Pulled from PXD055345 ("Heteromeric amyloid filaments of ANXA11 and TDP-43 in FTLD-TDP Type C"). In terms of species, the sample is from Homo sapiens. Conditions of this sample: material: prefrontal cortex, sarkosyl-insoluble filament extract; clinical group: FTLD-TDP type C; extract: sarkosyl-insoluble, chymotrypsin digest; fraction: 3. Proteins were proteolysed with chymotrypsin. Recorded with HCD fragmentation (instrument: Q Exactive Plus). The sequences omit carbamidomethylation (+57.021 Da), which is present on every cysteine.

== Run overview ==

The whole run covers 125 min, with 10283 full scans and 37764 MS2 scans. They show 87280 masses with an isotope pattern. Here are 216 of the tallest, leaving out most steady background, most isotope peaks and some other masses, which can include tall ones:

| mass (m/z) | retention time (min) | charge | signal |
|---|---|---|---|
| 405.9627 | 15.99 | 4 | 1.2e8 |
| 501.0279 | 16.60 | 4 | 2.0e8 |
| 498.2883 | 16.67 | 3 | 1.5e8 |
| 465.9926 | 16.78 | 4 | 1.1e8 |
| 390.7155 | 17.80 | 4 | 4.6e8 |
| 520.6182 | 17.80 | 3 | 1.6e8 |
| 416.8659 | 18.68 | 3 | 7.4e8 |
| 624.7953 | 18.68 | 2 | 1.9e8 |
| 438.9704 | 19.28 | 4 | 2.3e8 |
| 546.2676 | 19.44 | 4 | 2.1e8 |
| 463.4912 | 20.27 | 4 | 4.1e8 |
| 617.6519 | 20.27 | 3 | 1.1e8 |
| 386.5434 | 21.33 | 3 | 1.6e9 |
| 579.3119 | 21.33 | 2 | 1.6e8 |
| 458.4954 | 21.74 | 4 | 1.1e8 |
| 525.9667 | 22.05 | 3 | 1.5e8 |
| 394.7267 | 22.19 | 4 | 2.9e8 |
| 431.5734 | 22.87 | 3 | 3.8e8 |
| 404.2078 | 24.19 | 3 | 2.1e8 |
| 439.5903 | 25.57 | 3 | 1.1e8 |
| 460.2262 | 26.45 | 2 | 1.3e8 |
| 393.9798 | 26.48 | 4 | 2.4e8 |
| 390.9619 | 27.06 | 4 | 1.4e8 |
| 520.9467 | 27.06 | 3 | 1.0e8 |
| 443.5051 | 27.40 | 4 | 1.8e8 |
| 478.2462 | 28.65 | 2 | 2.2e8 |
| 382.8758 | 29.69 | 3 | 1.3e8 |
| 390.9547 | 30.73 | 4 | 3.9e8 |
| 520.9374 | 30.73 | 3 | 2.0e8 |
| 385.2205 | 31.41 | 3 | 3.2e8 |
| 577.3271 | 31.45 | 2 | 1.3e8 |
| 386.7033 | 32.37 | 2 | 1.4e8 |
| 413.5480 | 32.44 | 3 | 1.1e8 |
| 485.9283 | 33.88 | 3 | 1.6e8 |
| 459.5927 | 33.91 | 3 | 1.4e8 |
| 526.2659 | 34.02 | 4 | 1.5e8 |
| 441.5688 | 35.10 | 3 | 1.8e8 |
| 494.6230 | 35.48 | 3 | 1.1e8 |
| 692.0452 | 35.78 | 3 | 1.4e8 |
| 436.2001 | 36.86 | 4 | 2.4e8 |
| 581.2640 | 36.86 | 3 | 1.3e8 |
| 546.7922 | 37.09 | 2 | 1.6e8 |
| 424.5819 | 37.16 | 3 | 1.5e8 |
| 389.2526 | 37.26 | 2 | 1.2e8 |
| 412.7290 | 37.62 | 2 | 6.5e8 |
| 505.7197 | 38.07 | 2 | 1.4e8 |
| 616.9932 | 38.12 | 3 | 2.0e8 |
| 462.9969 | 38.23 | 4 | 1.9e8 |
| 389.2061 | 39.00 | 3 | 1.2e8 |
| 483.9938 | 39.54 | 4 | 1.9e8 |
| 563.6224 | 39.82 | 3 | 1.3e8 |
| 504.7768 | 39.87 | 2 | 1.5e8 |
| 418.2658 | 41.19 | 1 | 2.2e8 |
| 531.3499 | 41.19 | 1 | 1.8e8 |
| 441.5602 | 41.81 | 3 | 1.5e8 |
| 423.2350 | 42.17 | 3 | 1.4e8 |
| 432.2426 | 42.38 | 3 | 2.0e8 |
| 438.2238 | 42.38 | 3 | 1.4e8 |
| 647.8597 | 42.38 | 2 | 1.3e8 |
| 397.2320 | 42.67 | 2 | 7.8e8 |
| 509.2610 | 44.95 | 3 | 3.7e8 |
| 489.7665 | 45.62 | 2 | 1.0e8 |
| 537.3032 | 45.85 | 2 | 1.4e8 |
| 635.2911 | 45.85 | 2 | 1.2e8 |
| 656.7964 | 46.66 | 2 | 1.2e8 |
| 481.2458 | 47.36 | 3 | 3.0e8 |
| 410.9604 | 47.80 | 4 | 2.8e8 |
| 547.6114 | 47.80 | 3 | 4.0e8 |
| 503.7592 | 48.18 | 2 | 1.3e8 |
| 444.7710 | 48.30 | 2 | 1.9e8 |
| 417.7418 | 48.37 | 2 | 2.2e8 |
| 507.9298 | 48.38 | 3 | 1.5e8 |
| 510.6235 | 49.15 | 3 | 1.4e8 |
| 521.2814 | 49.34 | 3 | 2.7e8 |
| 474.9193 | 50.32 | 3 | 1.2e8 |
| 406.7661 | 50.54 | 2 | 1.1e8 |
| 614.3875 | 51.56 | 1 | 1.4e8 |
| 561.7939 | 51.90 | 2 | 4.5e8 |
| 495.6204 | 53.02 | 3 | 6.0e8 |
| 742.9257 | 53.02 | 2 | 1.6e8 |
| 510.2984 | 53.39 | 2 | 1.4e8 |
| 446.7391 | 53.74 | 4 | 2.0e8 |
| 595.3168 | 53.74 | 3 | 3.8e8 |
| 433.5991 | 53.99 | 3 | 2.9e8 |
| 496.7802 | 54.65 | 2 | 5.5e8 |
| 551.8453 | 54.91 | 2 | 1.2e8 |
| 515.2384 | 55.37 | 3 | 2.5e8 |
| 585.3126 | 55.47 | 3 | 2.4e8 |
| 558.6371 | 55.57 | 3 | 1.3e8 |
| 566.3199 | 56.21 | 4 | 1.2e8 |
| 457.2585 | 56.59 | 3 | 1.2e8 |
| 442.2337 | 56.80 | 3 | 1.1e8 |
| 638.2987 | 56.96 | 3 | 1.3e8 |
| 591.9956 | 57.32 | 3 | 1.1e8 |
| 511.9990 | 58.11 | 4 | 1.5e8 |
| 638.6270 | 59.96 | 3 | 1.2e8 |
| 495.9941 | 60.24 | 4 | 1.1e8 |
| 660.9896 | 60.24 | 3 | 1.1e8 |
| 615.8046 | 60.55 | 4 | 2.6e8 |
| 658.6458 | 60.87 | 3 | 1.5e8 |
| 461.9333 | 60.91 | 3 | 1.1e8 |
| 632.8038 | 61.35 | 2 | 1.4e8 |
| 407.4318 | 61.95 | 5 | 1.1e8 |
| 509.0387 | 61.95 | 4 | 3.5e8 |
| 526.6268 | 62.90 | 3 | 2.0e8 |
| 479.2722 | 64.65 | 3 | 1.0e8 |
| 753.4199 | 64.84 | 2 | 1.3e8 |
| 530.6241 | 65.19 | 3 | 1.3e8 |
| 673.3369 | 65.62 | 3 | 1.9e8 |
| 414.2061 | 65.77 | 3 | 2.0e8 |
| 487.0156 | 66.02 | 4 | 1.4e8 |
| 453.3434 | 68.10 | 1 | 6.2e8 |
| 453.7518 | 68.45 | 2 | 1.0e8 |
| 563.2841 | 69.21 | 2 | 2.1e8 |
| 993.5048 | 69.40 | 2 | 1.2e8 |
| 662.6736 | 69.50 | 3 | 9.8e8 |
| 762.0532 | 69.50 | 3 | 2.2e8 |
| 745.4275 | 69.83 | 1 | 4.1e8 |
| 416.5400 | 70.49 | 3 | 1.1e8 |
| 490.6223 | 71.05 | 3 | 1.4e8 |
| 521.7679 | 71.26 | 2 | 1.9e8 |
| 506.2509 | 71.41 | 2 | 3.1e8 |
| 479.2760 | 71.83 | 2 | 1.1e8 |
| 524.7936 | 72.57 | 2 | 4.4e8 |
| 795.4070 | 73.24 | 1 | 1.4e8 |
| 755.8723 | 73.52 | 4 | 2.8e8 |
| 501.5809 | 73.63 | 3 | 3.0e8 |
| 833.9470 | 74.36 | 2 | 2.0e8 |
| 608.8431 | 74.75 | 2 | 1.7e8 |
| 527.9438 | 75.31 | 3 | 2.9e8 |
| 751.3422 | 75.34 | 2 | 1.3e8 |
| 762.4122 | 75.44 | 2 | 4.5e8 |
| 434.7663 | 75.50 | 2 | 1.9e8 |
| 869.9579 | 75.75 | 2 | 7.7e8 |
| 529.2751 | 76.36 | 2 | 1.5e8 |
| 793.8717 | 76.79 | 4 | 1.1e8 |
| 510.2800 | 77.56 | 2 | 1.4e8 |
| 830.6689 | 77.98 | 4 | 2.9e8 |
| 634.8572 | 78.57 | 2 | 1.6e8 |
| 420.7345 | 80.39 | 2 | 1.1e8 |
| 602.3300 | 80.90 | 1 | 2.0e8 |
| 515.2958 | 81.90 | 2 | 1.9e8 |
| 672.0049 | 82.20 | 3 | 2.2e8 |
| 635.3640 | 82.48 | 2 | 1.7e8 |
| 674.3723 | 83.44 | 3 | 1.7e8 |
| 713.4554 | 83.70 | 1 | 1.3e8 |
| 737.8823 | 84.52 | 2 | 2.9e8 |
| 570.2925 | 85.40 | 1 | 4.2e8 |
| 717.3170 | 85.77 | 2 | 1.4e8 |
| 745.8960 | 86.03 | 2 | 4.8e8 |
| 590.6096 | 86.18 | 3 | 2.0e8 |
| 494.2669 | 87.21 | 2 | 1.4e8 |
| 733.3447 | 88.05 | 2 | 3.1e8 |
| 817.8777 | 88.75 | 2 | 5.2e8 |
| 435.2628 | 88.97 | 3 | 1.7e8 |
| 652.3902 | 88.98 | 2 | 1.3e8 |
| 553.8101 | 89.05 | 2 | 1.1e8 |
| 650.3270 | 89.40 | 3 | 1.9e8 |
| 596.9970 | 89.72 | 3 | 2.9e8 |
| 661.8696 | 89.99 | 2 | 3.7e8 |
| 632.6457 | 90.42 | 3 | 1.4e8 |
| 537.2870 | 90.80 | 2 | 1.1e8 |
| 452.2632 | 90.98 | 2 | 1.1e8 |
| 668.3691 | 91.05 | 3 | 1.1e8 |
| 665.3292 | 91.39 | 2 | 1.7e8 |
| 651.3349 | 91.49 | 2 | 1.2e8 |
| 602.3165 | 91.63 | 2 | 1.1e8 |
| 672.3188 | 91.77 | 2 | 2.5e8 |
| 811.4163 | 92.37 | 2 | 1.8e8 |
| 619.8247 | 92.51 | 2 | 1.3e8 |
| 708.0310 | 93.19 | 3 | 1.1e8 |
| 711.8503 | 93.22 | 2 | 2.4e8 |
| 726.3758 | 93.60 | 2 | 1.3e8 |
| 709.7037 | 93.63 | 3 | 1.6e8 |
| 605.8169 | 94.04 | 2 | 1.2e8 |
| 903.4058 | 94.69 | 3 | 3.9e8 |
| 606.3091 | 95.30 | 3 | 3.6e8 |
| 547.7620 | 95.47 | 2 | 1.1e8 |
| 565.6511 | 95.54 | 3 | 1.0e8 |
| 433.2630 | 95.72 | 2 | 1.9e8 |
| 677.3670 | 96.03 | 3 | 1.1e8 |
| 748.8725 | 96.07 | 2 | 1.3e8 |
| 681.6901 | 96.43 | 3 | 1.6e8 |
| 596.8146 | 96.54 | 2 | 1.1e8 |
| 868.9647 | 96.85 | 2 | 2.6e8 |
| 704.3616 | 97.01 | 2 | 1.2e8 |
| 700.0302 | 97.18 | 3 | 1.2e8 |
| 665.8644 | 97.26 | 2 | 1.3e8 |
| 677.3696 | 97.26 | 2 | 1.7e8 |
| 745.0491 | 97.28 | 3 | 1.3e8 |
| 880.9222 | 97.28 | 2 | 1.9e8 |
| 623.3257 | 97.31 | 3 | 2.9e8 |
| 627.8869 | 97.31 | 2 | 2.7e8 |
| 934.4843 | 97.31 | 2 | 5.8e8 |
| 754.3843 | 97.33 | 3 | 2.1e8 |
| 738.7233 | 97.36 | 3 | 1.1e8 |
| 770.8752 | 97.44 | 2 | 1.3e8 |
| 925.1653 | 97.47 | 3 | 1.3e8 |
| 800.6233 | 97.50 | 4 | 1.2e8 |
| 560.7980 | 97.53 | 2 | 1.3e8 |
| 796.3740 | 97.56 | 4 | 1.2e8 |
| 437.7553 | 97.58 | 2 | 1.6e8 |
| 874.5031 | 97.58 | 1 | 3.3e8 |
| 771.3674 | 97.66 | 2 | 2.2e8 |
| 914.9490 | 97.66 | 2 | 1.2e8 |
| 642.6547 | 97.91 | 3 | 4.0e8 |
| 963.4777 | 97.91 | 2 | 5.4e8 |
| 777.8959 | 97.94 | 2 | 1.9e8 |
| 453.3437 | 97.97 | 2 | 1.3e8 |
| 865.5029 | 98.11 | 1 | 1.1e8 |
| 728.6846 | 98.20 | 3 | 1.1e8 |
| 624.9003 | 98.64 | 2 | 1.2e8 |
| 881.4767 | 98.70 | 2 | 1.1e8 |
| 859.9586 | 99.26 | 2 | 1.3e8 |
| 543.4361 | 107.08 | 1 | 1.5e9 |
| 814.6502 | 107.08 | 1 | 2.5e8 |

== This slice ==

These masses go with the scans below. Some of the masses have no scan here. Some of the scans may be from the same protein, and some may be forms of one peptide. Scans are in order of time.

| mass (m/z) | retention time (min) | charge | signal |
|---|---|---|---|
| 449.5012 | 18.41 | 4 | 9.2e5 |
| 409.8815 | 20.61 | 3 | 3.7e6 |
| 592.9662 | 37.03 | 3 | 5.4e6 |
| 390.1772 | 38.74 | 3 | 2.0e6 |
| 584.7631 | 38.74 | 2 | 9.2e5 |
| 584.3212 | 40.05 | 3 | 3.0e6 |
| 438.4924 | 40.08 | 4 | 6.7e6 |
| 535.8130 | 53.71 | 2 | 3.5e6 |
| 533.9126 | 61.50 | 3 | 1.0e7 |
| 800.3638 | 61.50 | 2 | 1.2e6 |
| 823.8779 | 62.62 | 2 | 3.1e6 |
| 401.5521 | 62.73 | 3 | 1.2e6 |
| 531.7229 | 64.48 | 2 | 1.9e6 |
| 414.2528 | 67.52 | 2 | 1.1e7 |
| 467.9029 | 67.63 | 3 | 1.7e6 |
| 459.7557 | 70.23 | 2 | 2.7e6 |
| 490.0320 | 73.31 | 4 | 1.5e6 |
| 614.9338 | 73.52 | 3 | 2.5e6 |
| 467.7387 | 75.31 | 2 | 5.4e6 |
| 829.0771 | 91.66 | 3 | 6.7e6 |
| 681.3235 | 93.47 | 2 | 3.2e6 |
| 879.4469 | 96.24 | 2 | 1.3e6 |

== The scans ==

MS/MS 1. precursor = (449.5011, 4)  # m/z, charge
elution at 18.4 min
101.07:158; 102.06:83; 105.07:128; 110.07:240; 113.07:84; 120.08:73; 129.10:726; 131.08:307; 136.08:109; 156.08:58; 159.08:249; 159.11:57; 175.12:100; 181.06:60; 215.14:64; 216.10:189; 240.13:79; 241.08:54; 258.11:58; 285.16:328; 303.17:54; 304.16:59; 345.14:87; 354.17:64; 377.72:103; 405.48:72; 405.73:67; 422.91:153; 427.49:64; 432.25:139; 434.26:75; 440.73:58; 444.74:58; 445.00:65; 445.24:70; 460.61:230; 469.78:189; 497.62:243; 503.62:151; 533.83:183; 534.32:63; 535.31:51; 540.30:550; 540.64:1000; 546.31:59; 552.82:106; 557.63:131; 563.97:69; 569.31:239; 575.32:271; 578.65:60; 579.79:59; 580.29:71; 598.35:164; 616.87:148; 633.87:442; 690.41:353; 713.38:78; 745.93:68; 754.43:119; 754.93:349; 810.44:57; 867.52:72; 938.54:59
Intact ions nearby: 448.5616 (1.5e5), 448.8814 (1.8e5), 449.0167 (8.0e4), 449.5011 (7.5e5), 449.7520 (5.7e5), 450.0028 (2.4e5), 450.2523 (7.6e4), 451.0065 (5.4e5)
Proposed peptides:
1. ASQELAEKALGKHKER: 99%
Source protein: Heterogeneous nuclear ribonucleoprotein F (HNRNPF, P52597)
Peak assignments:
  101.07 imm Q
  102.06 imm E
  110.07 imm H
  131.08 a2
  159.08 b2
  175.12 y1
  216.10 int SQ
  258.11 int QE
  285.16 y4(2+)
  304.16 y2
  345.14 int SQE
  377.72 y6(2+)
  422.91 y11(3+)
  432.25 y3
  434.26 y7(2+)
  445.00 prec-H2O(4+)
  460.61 y12(3+)
  469.78 y8(2+)
  503.62 y13(3+)
  533.83 y9(2+)
  546.31 y14(3+)
  569.31 y4
  575.32 y15(3+)
  598.35 y10(2+)
  633.87 y11(2+)
  690.41 y12(2+)
  745.93 y13-H2O(2+)
  754.43 y6
  754.93 y13(2+)
  810.44 y14-NH3(2+)
  867.52 y7

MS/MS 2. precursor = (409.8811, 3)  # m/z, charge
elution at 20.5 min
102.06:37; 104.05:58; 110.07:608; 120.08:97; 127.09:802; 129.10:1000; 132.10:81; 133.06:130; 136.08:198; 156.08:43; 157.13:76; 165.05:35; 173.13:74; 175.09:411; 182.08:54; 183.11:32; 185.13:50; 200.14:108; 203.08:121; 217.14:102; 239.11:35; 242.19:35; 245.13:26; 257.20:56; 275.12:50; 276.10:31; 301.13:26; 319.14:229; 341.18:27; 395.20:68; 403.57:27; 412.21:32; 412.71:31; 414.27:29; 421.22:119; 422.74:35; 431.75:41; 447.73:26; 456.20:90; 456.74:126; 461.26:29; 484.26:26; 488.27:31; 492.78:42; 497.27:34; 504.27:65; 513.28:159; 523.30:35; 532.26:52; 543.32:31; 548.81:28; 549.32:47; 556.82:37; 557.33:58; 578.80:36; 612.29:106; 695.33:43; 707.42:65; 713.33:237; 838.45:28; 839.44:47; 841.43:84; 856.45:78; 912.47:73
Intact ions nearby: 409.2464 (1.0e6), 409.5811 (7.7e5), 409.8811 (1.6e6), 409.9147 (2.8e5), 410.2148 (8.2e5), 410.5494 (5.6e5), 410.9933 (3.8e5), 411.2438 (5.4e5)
Proposed peptides:
1. AMLAKTGVHHY: 99%
Source protein: Large ribosomal subunit protein eL30 (RPL30, P62888)
Peak assignments:
  104.05 imm M
  110.07 imm H
  136.08 imm Y
  157.13 int LA-CO
  175.09 a2
  182.08 y1
  185.13 int LA
  200.14 int AK
  203.08 b2
  217.14 int ML-CO
  245.13 int ML
  275.12 int HH
  301.13 y2-H2O
  319.14 y2
  395.20 int TGVH
  412.21 y7-H2O(2+)
  412.71 y7-NH3(2+)
  414.27 int LAKT
  421.22 y7(2+)
  447.73 y8-H2O(2+)
  456.20 y3
  456.74 y8(2+)
  504.27 y9-H2O(2+)
  513.28 y9(2+)
  578.80 y10(2+)
  612.29 y5
  695.33 y6-H2O
  713.33 y6
  841.43 y7
  912.47 y8

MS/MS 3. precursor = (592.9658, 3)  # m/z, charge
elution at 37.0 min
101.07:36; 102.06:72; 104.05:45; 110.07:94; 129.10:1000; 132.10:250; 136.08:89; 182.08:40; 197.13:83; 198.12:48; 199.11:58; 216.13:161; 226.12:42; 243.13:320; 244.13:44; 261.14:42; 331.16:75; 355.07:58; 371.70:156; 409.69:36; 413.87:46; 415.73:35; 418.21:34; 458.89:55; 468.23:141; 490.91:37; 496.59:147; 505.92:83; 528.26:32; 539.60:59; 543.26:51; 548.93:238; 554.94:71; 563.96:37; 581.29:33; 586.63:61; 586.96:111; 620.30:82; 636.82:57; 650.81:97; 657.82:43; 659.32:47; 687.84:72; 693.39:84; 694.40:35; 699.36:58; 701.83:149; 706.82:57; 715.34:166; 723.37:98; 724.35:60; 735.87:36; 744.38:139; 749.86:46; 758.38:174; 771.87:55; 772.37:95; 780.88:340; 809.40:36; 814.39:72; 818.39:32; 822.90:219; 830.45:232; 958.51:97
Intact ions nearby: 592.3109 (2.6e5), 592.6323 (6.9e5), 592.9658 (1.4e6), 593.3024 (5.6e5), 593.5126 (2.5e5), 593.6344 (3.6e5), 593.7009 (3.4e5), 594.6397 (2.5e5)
Proposed peptides:
1. SKDRANM(ox)QHRYIEL: 99%
Source protein: Heterogeneous nuclear ribonucleoprotein F (HNRNPF, P52597)
Peak assignments:
  101.07 imm Q
  102.06 imm E
  104.05 imm M
  110.07 imm H
  132.10 y1
  136.08 imm Y
  198.12 b2-H2O
  199.11 b2-NH3
  216.13 b2
  243.13 y2-H2O
  244.13 b4(2+)
  261.14 y2
  331.16 b3
  415.73 y6(2+)
  563.96 y13(3+)
  586.96 prec-H2O(3+)
  693.39 y5
  749.86 b12-H2O(2+)
  772.37 y12-H2O(2+)
  814.39 b13-H2O(2+)
  830.45 y6
  958.51 y7

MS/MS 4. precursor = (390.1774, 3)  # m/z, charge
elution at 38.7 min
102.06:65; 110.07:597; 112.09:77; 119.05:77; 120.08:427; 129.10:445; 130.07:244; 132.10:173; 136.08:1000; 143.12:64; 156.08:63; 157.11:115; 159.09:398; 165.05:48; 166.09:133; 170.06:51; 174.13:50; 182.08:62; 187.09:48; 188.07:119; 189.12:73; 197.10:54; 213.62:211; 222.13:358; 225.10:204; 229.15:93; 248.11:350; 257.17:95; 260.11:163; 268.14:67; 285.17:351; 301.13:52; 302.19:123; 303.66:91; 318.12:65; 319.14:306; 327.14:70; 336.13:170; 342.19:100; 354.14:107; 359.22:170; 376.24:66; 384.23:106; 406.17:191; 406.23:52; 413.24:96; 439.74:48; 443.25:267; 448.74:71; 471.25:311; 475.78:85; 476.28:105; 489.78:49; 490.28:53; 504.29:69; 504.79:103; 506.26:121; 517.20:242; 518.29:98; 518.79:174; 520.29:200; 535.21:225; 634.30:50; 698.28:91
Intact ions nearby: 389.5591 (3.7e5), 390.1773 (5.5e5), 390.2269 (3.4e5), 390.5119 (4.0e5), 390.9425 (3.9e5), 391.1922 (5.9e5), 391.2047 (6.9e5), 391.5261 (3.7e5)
Proposed peptides:
1. RQWYESHY: 99%
Source protein: Small ribosomal subunit protein eS8 (RPS8, P62241)
Peak assignments:
  102.06 imm E
  110.07 imm H
  112.09 imm R-NH3
  136.08 imm Y
  159.09 imm W
  182.08 y1
  197.10 int SH-CO
  225.10 int SH
  257.17 a2
  268.14 b2-NH3
  285.17 b2
  301.13 y2-H2O
  319.14 y2
  336.13 int ESH-H2O
  354.14 int ESH
  406.17 y3
  443.25 a3
  471.25 b3
  517.20 y4-H2O
  535.21 y4
  634.30 b4
  698.28 y5

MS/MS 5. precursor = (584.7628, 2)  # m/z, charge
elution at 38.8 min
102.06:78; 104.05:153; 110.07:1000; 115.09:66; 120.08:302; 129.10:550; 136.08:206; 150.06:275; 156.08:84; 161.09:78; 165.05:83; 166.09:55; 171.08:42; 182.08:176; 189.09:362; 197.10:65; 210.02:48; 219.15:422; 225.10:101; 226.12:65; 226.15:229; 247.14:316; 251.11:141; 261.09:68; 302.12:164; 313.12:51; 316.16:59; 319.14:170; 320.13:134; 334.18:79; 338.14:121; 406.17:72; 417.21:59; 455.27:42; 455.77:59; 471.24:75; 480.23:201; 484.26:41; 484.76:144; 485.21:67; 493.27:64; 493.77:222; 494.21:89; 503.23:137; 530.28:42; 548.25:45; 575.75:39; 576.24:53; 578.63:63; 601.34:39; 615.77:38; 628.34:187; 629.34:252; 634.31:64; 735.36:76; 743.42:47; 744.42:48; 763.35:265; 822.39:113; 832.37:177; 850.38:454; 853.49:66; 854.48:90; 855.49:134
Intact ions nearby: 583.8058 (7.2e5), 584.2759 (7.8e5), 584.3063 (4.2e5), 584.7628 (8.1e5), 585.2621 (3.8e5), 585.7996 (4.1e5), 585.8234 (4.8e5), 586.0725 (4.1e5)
The same neutral mass as scan 4, in a different charge state and at about the same time. The peaks in common include that scan's b4, y1, y2 and y3.
Proposed peptides:
1. RQWYESHY: 99%
Source protein: Small ribosomal subunit protein eS8 (RPS8, P62241)
Peak assignments:
  102.06 imm E
  110.07 imm H
  136.08 imm Y
  182.08 y1
  319.14 y2
  406.17 y3
  575.75 prec-H2O(2+)
  634.31 b4
  735.36 a5
  763.35 b5
  822.39 a6
  832.37 b6-H2O
  850.38 b6

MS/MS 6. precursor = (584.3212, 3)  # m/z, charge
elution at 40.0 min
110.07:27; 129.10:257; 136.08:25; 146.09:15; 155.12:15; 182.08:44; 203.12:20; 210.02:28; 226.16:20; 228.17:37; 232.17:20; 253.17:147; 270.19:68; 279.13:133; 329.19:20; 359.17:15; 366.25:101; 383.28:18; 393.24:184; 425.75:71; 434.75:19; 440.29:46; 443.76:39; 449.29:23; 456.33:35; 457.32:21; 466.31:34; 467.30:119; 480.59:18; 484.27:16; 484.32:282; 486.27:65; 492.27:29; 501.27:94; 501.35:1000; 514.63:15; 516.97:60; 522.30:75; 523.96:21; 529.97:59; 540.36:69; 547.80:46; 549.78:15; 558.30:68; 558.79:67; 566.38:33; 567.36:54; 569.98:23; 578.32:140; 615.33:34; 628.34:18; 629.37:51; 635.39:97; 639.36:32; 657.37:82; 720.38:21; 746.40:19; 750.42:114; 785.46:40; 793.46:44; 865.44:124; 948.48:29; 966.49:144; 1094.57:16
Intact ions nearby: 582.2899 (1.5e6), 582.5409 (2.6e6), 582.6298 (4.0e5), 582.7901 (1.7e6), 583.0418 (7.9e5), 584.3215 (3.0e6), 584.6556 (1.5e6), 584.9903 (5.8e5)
Proposed peptides:
1. SDRAKVKTDDIARIY: 99%
Source protein: Protein FAM98B (FAM98B, Q52LJ0)
Peak assignments:
  136.08 imm Y
  182.08 y1
  329.19 b6(2+)
  359.17 b3
  393.24 b7(2+)
  434.75 b8-H2O(2+)
  443.76 b8(2+)
  492.27 b9-H2O(2+)
  501.27 b9(2+)
  516.97 y13(3+)
  522.30 y4
  547.80 y9(2+)
  549.78 b10-H2O(2+)
  558.30 b5
  558.79 b10(2+)
  578.32 prec-H2O(3+)
  615.33 b11(2+)
  629.37 a6
  635.39 y5
  639.36 b6-H2O
  657.37 b6
  720.38 b13-NH3(2+)
  750.42 y6
  785.46 b7
  865.44 y7
  948.48 y8-H2O
  966.49 y8

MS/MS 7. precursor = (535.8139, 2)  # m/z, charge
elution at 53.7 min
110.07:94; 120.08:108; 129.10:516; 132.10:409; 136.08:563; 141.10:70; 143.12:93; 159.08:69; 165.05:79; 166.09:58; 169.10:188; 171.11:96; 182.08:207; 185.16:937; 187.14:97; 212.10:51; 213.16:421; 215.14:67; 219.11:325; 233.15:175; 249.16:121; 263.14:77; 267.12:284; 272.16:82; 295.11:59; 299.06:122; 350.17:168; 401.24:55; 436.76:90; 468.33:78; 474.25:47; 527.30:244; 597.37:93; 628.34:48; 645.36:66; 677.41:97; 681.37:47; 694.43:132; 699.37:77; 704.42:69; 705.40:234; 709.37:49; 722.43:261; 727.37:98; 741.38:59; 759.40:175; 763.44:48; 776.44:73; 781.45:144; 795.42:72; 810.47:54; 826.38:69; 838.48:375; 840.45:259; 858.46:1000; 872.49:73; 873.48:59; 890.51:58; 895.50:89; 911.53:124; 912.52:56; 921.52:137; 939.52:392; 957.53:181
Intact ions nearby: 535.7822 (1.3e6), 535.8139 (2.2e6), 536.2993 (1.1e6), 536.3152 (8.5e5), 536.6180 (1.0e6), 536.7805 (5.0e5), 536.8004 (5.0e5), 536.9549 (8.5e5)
Proposed peptides:
1. IVVREPSGTL: 99%
Source protein: Small ribosomal subunit protein mS22 (MRPS22, P82650)
Peak assignments:
  132.10 y1
  159.08 int GT
  185.16 a2
  213.16 b2
  215.14 y2-H2O
  233.15 y2
  272.16 y3-H2O
  468.33 b4
  474.25 y5
  527.30 prec-NH3(2+)
  597.37 b5
  759.40 y7
  781.45 b7
  838.48 b8
  840.45 y8-H2O
  858.46 y8
  911.53 a9
  921.52 b9-H2O
  939.52 b9
  957.53 y9

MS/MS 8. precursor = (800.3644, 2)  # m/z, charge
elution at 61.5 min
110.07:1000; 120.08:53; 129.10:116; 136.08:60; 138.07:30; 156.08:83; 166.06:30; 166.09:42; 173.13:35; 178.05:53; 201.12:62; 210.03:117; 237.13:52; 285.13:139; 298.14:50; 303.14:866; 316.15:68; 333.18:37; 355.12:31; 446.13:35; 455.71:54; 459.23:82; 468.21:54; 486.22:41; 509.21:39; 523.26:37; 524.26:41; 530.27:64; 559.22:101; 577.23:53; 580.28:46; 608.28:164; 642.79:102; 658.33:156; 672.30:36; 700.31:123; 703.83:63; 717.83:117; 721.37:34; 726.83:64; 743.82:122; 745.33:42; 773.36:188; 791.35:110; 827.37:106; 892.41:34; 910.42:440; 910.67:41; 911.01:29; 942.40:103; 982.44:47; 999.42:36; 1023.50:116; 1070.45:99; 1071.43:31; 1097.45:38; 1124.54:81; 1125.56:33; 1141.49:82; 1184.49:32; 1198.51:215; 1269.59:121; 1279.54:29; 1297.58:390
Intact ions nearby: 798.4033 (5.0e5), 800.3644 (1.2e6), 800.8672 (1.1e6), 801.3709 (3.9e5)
Proposed peptides:
1. LSDCTIHDGAAGVHF: 99%
Source protein: Heterogeneous nuclear ribonucleoprotein F (HNRNPF, P52597)
Peak assignments:
  110.07 imm H
  120.08 imm F
  166.09 y1
  173.13 a2
  201.12 b2
  237.13 int VH
  285.13 y2-H2O
  298.14 b3-H2O
  303.14 y2
  316.15 b3
  455.71 y9(2+)
  459.23 y4
  530.27 y5
  559.22 b5-H2O
  577.23 b5
  642.79 y12(2+)
  658.33 y7
  672.30 b6-H2O
  700.31 y13(2+)
  717.83 b14(2+)
  743.82 y14(2+)
  773.36 y8
  791.35 prec-H2O(2+)
  827.37 b7
  892.41 y9-H2O
  910.42 y9
  942.40 b8
  999.42 b9
  1023.50 y10
  1070.45 b10
  1124.54 y11
  1141.49 b11
  1198.51 b12
  1269.59 a13
  1297.58 b13

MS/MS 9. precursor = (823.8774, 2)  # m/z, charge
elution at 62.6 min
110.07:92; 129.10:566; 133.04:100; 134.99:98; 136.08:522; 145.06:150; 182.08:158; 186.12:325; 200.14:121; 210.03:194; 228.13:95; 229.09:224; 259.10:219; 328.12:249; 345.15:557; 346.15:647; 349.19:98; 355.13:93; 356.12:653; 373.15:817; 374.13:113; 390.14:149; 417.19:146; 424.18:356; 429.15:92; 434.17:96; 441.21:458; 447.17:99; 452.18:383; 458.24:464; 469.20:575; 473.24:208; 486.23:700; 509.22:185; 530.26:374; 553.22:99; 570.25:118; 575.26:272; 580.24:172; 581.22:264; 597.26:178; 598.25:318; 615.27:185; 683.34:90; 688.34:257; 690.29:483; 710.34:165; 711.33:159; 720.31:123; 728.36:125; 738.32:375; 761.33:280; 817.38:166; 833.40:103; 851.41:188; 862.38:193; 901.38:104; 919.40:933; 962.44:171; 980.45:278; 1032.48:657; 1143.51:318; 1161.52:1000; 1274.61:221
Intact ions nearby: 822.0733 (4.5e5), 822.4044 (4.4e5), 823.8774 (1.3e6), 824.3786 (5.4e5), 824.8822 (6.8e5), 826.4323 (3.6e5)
Proposed peptides:
1. SGNNIELGTACGKYY: 99%
Source protein: Large ribosomal subunit protein eL30 (RPL30, P62888)
Peak assignments:
  133.04 imm C(cam)
  136.08 imm Y
  145.06 b2
  182.08 y1
  186.12 int GK
  200.14 int NI-CO
  228.13 int NI
  229.09 int NN
  259.10 b3
  345.15 y2
  346.15 int CGK
  349.19 int GKY
  355.13 b4-H2O
  356.12 b4-NH3
  373.15 b4
  390.14 int GTAC
  417.19 int ACGK
  458.24 a5
  469.20 b5-NH3
  473.24 y3
  486.23 b5
  509.22 int CGKY
  530.26 y4
  597.26 b6-H2O
  598.25 b6-NH3
  615.27 b6
  690.29 y5
  711.33 b7-NH3
  728.36 b7
  761.33 y6
  862.38 y7
  901.38 y8-H2O
  919.40 y8
  1032.48 y9
  1143.51 y10-H2O
  1161.52 y10
  1274.61 y11

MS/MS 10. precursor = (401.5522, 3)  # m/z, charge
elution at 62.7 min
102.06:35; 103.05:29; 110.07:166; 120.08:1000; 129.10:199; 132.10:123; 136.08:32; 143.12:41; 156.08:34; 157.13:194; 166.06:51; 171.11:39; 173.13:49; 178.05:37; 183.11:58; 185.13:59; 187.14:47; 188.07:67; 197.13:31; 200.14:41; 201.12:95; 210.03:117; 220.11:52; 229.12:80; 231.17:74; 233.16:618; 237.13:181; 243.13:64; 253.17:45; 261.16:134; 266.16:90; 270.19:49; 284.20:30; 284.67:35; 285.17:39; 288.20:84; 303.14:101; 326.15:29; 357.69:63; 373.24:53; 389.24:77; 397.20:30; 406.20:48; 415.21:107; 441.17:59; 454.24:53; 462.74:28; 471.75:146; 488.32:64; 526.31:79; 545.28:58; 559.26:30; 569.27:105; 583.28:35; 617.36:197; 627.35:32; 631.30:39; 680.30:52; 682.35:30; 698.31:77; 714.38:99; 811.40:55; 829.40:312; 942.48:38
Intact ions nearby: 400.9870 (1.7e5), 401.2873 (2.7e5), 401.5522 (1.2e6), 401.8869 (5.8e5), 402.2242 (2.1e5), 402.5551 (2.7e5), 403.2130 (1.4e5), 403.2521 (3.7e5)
Proposed peptides:
1. LFLDSTHKEL: 99%
Source protein: Unconventional myosin-Ib (MYO1B, O43795)
Peak assignments:
  102.06 imm E
  110.07 imm H
  120.08 imm F
  132.10 y1
  201.12 int LD-CO
  229.12 int LD
  233.16 a2
  243.13 y2-H2O
  261.16 b2
  266.16 int HK
  326.15 int STH
  357.69 y6(2+)
  389.24 y3
  406.20 y7-H2O(2+)
  415.21 y7(2+)
  441.17 int DSTH
  454.24 int STHK
  545.28 y9(2+)
  627.35 y5
  714.38 y6
  811.40 y7-H2O
  829.40 y7
  942.48 y8

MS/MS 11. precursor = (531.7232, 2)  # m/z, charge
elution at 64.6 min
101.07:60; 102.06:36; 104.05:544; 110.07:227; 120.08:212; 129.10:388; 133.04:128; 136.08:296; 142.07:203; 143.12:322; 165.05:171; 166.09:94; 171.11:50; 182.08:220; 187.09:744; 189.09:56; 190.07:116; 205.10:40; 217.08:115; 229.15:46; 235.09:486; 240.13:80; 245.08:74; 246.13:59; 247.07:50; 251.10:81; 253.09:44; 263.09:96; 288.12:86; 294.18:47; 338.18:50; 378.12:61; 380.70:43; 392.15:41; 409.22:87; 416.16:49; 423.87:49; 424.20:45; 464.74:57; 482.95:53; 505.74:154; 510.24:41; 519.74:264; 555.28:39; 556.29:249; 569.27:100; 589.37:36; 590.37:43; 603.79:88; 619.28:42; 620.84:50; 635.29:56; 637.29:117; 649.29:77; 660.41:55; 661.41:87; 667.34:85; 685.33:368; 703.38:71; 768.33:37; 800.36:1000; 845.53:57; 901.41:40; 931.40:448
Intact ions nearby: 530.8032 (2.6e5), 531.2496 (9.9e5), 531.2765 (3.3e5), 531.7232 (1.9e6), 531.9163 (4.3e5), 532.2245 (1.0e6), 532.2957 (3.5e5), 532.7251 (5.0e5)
Proposed peptides:
1. MMDEFARY: 99%
Source protein: Guided entry of tail-anchored proteins factor 1 (GET1, O00258)
Peak assignments:
  102.06 imm E
  104.05 imm M
  120.08 imm F
  136.08 imm Y
  182.08 y1
  235.09 a2
  245.08 b2-H2O
  247.07 int MD
  263.09 b2
  338.18 y2
  378.12 b3
  392.15 int DEF
  409.22 y3
  556.29 y4
  685.33 y5
  800.36 y6
  931.40 y7

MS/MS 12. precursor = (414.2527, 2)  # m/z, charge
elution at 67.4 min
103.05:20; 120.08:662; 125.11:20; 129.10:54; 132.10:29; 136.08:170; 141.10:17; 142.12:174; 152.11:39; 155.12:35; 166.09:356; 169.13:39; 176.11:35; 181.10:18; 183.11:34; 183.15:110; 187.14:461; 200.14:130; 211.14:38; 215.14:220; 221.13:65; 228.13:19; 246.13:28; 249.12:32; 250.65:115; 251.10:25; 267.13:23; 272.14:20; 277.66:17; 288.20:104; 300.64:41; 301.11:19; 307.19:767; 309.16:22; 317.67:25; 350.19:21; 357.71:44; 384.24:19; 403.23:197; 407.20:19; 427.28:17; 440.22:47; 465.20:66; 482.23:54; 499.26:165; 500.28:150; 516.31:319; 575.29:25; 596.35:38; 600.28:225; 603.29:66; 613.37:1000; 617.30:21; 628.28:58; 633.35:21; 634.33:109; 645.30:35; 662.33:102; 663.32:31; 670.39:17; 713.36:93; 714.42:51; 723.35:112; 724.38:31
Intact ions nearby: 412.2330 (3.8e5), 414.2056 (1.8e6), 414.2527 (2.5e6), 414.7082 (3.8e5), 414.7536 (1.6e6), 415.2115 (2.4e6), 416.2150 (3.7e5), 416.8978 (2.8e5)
Proposed peptides:
1. ITPLDRL: 98%
Source protein: Guided entry of tail-anchored proteins factor 1 (GET1, O00258)
Peak assignments:
  132.10 y1
  183.15 int PL-CO
  187.14 a2
  211.14 int PL
  215.14 b2
  272.14 int DR
  288.20 y2
  307.19 y5(2+)
  357.71 y6(2+)
  403.23 y3
  516.31 y4
  596.35 y5-NH3
  613.37 y5

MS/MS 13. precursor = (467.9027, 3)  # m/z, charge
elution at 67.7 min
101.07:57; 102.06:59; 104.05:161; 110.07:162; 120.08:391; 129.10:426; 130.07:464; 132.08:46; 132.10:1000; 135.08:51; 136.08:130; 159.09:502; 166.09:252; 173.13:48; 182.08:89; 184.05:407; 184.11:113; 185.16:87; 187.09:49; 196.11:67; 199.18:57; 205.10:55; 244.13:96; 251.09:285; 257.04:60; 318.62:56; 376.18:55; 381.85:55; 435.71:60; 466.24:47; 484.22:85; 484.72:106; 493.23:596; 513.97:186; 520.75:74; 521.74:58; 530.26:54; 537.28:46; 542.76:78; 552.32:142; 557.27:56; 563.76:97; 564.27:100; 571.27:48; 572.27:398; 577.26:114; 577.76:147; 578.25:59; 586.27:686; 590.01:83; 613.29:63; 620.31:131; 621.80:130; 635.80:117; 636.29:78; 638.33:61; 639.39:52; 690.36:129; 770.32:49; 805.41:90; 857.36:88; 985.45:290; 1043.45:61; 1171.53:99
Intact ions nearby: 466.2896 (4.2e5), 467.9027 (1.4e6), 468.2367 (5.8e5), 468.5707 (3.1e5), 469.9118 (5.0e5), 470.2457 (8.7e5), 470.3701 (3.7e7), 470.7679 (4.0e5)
Proposed peptides:
1. KSHRTEMDWVL: 90%
Source protein: Heterogeneous nuclear ribonucleoprotein F (HNRNPF, P52597)
Peak assignments:
  102.06 imm E
  104.05 imm M
  110.07 imm H
  132.10 y1
  159.09 imm W
  435.71 b7(2+)
  484.22 b8-H2O(2+)
  484.72 b8-NH3(2+)
  493.23 b8(2+)
  577.26 b9-H2O(2+)
  577.76 b9-NH3(2+)
  586.27 b9(2+)
  635.80 b10(2+)
  985.45 b8
  1171.53 b9

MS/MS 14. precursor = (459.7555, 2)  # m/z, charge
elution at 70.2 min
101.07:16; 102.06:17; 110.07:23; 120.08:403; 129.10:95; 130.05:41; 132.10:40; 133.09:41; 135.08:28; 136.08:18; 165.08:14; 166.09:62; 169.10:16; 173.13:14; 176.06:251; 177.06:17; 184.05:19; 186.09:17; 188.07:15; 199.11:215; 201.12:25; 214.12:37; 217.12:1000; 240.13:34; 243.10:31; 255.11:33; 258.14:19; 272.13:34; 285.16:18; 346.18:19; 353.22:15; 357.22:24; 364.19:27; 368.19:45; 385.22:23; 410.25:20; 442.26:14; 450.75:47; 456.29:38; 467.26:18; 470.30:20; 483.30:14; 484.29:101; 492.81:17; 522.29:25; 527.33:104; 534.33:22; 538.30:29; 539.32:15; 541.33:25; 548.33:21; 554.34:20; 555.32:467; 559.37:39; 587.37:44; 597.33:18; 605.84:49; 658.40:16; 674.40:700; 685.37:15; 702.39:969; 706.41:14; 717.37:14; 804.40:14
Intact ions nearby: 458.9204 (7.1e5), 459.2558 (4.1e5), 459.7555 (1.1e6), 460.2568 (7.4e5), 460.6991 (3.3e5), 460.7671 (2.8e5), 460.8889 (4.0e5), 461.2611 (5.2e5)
Proposed peptides:
1. DRLVAFPT: 99%
Source protein: Guided entry of tail-anchored proteins factor 1 (GET1, O00258)
Peak assignments:
  102.06 y1-H2O
  120.08 imm F
  199.11 y2-H2O
  217.12 y2
  255.11 b2-NH3
  272.13 b2
  346.18 y3-H2O
  364.19 y3
  368.19 b3-NH3
  385.22 b3
  450.75 prec-H2O(2+)
  456.29 a4
  467.26 b4-NH3
  484.29 b4
  527.33 a5
  538.30 b5-NH3
  555.32 b5
  674.40 a6
  685.37 b6-NH3
  702.39 b6

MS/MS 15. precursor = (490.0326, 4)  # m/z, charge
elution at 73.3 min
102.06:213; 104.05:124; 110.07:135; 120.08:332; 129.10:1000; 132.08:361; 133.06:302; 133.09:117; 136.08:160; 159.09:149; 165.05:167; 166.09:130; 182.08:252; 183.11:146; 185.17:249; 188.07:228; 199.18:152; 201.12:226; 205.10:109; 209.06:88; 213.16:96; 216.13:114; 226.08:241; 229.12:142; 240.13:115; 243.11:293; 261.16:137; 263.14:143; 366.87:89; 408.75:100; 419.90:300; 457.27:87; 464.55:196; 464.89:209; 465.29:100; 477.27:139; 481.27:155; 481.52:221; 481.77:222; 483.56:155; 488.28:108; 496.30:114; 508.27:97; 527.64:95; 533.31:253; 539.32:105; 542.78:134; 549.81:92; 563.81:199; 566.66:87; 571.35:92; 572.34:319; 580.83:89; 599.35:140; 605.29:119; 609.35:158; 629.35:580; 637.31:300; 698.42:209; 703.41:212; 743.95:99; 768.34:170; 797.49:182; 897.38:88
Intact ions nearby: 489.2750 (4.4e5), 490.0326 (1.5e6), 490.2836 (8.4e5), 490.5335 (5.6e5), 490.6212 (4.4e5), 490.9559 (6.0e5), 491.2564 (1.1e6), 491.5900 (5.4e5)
Proposed peptides:
1. NQVESKVKDILSKVQKN: 99%
Source protein: Protein FAM98B (FAM98B, Q52LJ0)
Peak assignments:
  102.06 imm E
  133.06 y1
  226.08 b2-NH3
  243.11 b2
  261.16 y2
  408.75 y7(2+)
  457.27 b8(2+)
  465.29 y8(2+)
  488.28 y4
  496.30 y13(3+)
  539.32 y14(3+)
  572.34 y15(3+)
  599.35 y5-NH3
  703.41 y6
  743.95 y13(2+)

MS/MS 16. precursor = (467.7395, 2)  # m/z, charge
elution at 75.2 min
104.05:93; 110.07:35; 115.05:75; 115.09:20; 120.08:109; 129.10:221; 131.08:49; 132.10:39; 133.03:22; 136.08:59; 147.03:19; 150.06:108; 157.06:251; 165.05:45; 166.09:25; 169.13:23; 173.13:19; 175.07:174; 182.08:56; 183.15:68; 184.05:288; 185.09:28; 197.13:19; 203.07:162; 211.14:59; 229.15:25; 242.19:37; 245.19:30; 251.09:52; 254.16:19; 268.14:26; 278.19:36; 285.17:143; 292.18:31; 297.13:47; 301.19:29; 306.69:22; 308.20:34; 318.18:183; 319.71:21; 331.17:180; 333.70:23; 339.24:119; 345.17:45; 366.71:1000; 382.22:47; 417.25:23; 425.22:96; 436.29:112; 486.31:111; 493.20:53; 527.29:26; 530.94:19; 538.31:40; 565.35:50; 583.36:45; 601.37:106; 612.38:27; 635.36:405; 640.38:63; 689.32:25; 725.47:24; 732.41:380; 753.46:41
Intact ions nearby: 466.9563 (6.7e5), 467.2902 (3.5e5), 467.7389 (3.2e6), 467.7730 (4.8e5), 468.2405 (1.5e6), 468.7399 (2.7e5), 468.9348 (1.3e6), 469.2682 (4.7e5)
Proposed peptides:
1. SDPPLKFM: 99%
Source protein: Heterogeneous nuclear ribonucleoprotein F (HNRNPF, P52597)
Peak assignments:
  104.05 imm M
  120.08 imm F
  150.06 y1
  175.07 a2
  183.15 int PL-CO
  203.07 b2
  211.14 int PL
  242.19 int LK
  297.13 y2
  308.20 int PPL
  318.18 y5(2+)
  339.24 int PLK
  366.71 y6(2+)
  425.22 y3
  436.29 int PPLK
  486.31 int PLKF
  538.31 y4
  583.36 int PPLKF
  635.36 y5
  732.41 y6

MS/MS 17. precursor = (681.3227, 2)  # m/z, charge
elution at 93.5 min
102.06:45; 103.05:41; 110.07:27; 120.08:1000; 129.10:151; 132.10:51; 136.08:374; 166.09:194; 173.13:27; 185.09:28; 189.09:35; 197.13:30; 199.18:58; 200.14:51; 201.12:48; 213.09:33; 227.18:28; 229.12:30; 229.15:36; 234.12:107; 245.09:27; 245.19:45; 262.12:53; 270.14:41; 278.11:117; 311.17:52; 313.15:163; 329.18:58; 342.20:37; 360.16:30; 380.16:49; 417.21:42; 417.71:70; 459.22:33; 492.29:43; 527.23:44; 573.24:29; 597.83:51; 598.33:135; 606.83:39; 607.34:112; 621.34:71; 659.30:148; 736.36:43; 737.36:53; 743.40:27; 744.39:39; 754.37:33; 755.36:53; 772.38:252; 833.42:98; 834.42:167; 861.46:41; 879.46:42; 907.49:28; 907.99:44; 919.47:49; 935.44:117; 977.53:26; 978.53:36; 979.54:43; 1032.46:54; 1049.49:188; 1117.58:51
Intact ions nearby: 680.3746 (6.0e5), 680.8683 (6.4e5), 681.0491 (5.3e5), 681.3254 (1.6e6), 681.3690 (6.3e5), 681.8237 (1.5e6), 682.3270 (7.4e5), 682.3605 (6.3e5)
Proposed peptides:
1. KATENDIYNFF: 98%
Source protein: Heterogeneous nuclear ribonucleoprotein F (HNRNPF, P52597)
Peak assignments:
  102.06 imm E
  120.08 imm F
  136.08 imm Y
  166.09 y1
  200.14 b2
  201.12 int DI-CO
  229.12 int DI
  234.12 int NF-CO
  262.12 int NF
  278.11 int YN
  313.15 y2
  459.22 b8-H2O(2+)
  573.24 y4-NH3
  659.30 b6
  744.39 a7
  754.37 b7-H2O
  755.36 b7-NH3
  772.38 b7
  935.44 b8
  1032.46 b9-NH3
  1049.49 b9

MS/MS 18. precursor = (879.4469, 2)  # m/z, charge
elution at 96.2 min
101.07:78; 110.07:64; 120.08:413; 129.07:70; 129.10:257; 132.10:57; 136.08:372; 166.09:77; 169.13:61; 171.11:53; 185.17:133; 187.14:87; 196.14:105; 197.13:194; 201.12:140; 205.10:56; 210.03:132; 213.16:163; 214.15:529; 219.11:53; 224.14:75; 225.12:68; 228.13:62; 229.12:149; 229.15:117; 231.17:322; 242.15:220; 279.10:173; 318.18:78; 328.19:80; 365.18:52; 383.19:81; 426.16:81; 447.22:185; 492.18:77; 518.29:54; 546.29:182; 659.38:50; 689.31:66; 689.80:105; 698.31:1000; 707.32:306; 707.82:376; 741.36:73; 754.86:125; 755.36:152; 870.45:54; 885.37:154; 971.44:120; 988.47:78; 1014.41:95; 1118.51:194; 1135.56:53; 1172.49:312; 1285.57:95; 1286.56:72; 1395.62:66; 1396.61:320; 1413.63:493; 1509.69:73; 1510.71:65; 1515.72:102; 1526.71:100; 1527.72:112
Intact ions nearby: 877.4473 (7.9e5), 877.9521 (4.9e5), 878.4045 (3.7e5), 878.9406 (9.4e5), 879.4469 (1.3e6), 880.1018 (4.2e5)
Proposed peptides:
1. QIGTETRSDFYDIVL picked at isotope +1: 90%
Source protein: Prenylcysteine oxidase 1 (PCYOX1, Q9UHG3)
Peak assignments:
  101.07 a1
  120.08 imm F
  132.10 y1
  136.08 imm Y
  171.11 int IG
  201.12 int DI-CO
  213.16 y2-H2O
  214.15 a2
  224.14 b2-H2O
  225.12 b2-NH3
  229.12 int DI
  231.17 y2
  242.15 b2
  279.10 int YD
  328.19 int DIV
  383.19 b4-NH3
  426.16 int DFY
  698.31 b12-H2O(2+)
  707.32 b12(2+)
  707.82 b12(2+) 13C
  754.86 b13-H2O(2+)
  755.36 b13-H2O(2+) 13C
  971.44 b9-NH3
  988.47 b9
  1118.51 b10-NH3
  1395.62 b12-H2O
  1396.61 b12-NH3
  1413.63 b12
  1509.69 b13-NH3
  1515.72 y13
  1526.71 b13
  1527.72 b13 13C

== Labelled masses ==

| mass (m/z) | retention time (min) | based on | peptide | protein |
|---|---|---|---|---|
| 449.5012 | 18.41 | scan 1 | ASQELAEKALGKHKER | HNRNPF |
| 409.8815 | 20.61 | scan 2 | AMLAKTGVHHY | RPL30 |
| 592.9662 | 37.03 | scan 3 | SKDRANM(ox)QHRYIEL | HNRNPF |
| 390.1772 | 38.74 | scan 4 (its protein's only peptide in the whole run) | RQWYESHY | RPS8 (rests on one peptide) |
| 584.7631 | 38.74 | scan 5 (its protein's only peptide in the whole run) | RQWYESHY | RPS8 (rests on one peptide) |
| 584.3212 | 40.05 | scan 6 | SDRAKVKTDDIARIY | FAM98B |
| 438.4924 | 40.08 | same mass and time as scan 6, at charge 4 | SDRAKVKTDDIARIY | FAM98B |
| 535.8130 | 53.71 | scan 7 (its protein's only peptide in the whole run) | IVVREPSGTL | MRPS22 (rests on one peptide) |
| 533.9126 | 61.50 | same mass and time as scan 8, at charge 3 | LSDCTIHDGAAGVHF | HNRNPF |
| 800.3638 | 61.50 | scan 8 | LSDCTIHDGAAGVHF | HNRNPF |
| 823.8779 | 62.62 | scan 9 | SGNNIELGTACGKYY | RPL30 |
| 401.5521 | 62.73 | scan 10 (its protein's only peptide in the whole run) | LFLDSTHKEL | MYO1B (rests on one peptide) |
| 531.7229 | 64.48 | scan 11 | MMDEFARY | GET1 |
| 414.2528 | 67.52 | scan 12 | ITPLDRL | GET1 |
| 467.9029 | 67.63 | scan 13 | KSHRTEMDWVL | HNRNPF |
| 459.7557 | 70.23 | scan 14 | DRLVAFPT | GET1 |
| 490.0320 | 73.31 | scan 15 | NQVESKVKDILSKVQKN | FAM98B |
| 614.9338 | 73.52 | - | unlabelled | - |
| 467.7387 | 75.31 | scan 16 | SDPPLKFM | HNRNPF |
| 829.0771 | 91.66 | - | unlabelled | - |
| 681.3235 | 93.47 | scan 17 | KATENDIYNFF | HNRNPF |
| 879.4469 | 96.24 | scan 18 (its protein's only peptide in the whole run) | QIGTETRSDFYDIVL picked at isotope +1 | PCYOX1 (rests on one peptide) |

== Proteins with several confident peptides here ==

- Scans 1, 3, 8, 13, 16 and 17: 6 peptides of Heterogeneous nuclear ribonucleoprotein F (HNRNPF, P52597). These scans cover residues 31-45, 87-97, 160-175, 195-202, 299-309 and 346-359 of its 415 residues.
- Scans 2 and 9: 2 peptides of Large ribosomal subunit protein eL30 (RPL30, P62888). These scans cover residues 64-89 of its 115 residues.
- Scans 6 and 15: 2 peptides of Protein FAM98B (FAM98B, Q52LJ0). These scans cover residues 172-188 and 239-253 of its 433 residues.
- Scans 11, 12 and 14: 3 peptides of Guided entry of tail-anchored proteins factor 1 (GET1, O00258). These scans cover residues 65-72 and 136-147 of its 174 residues.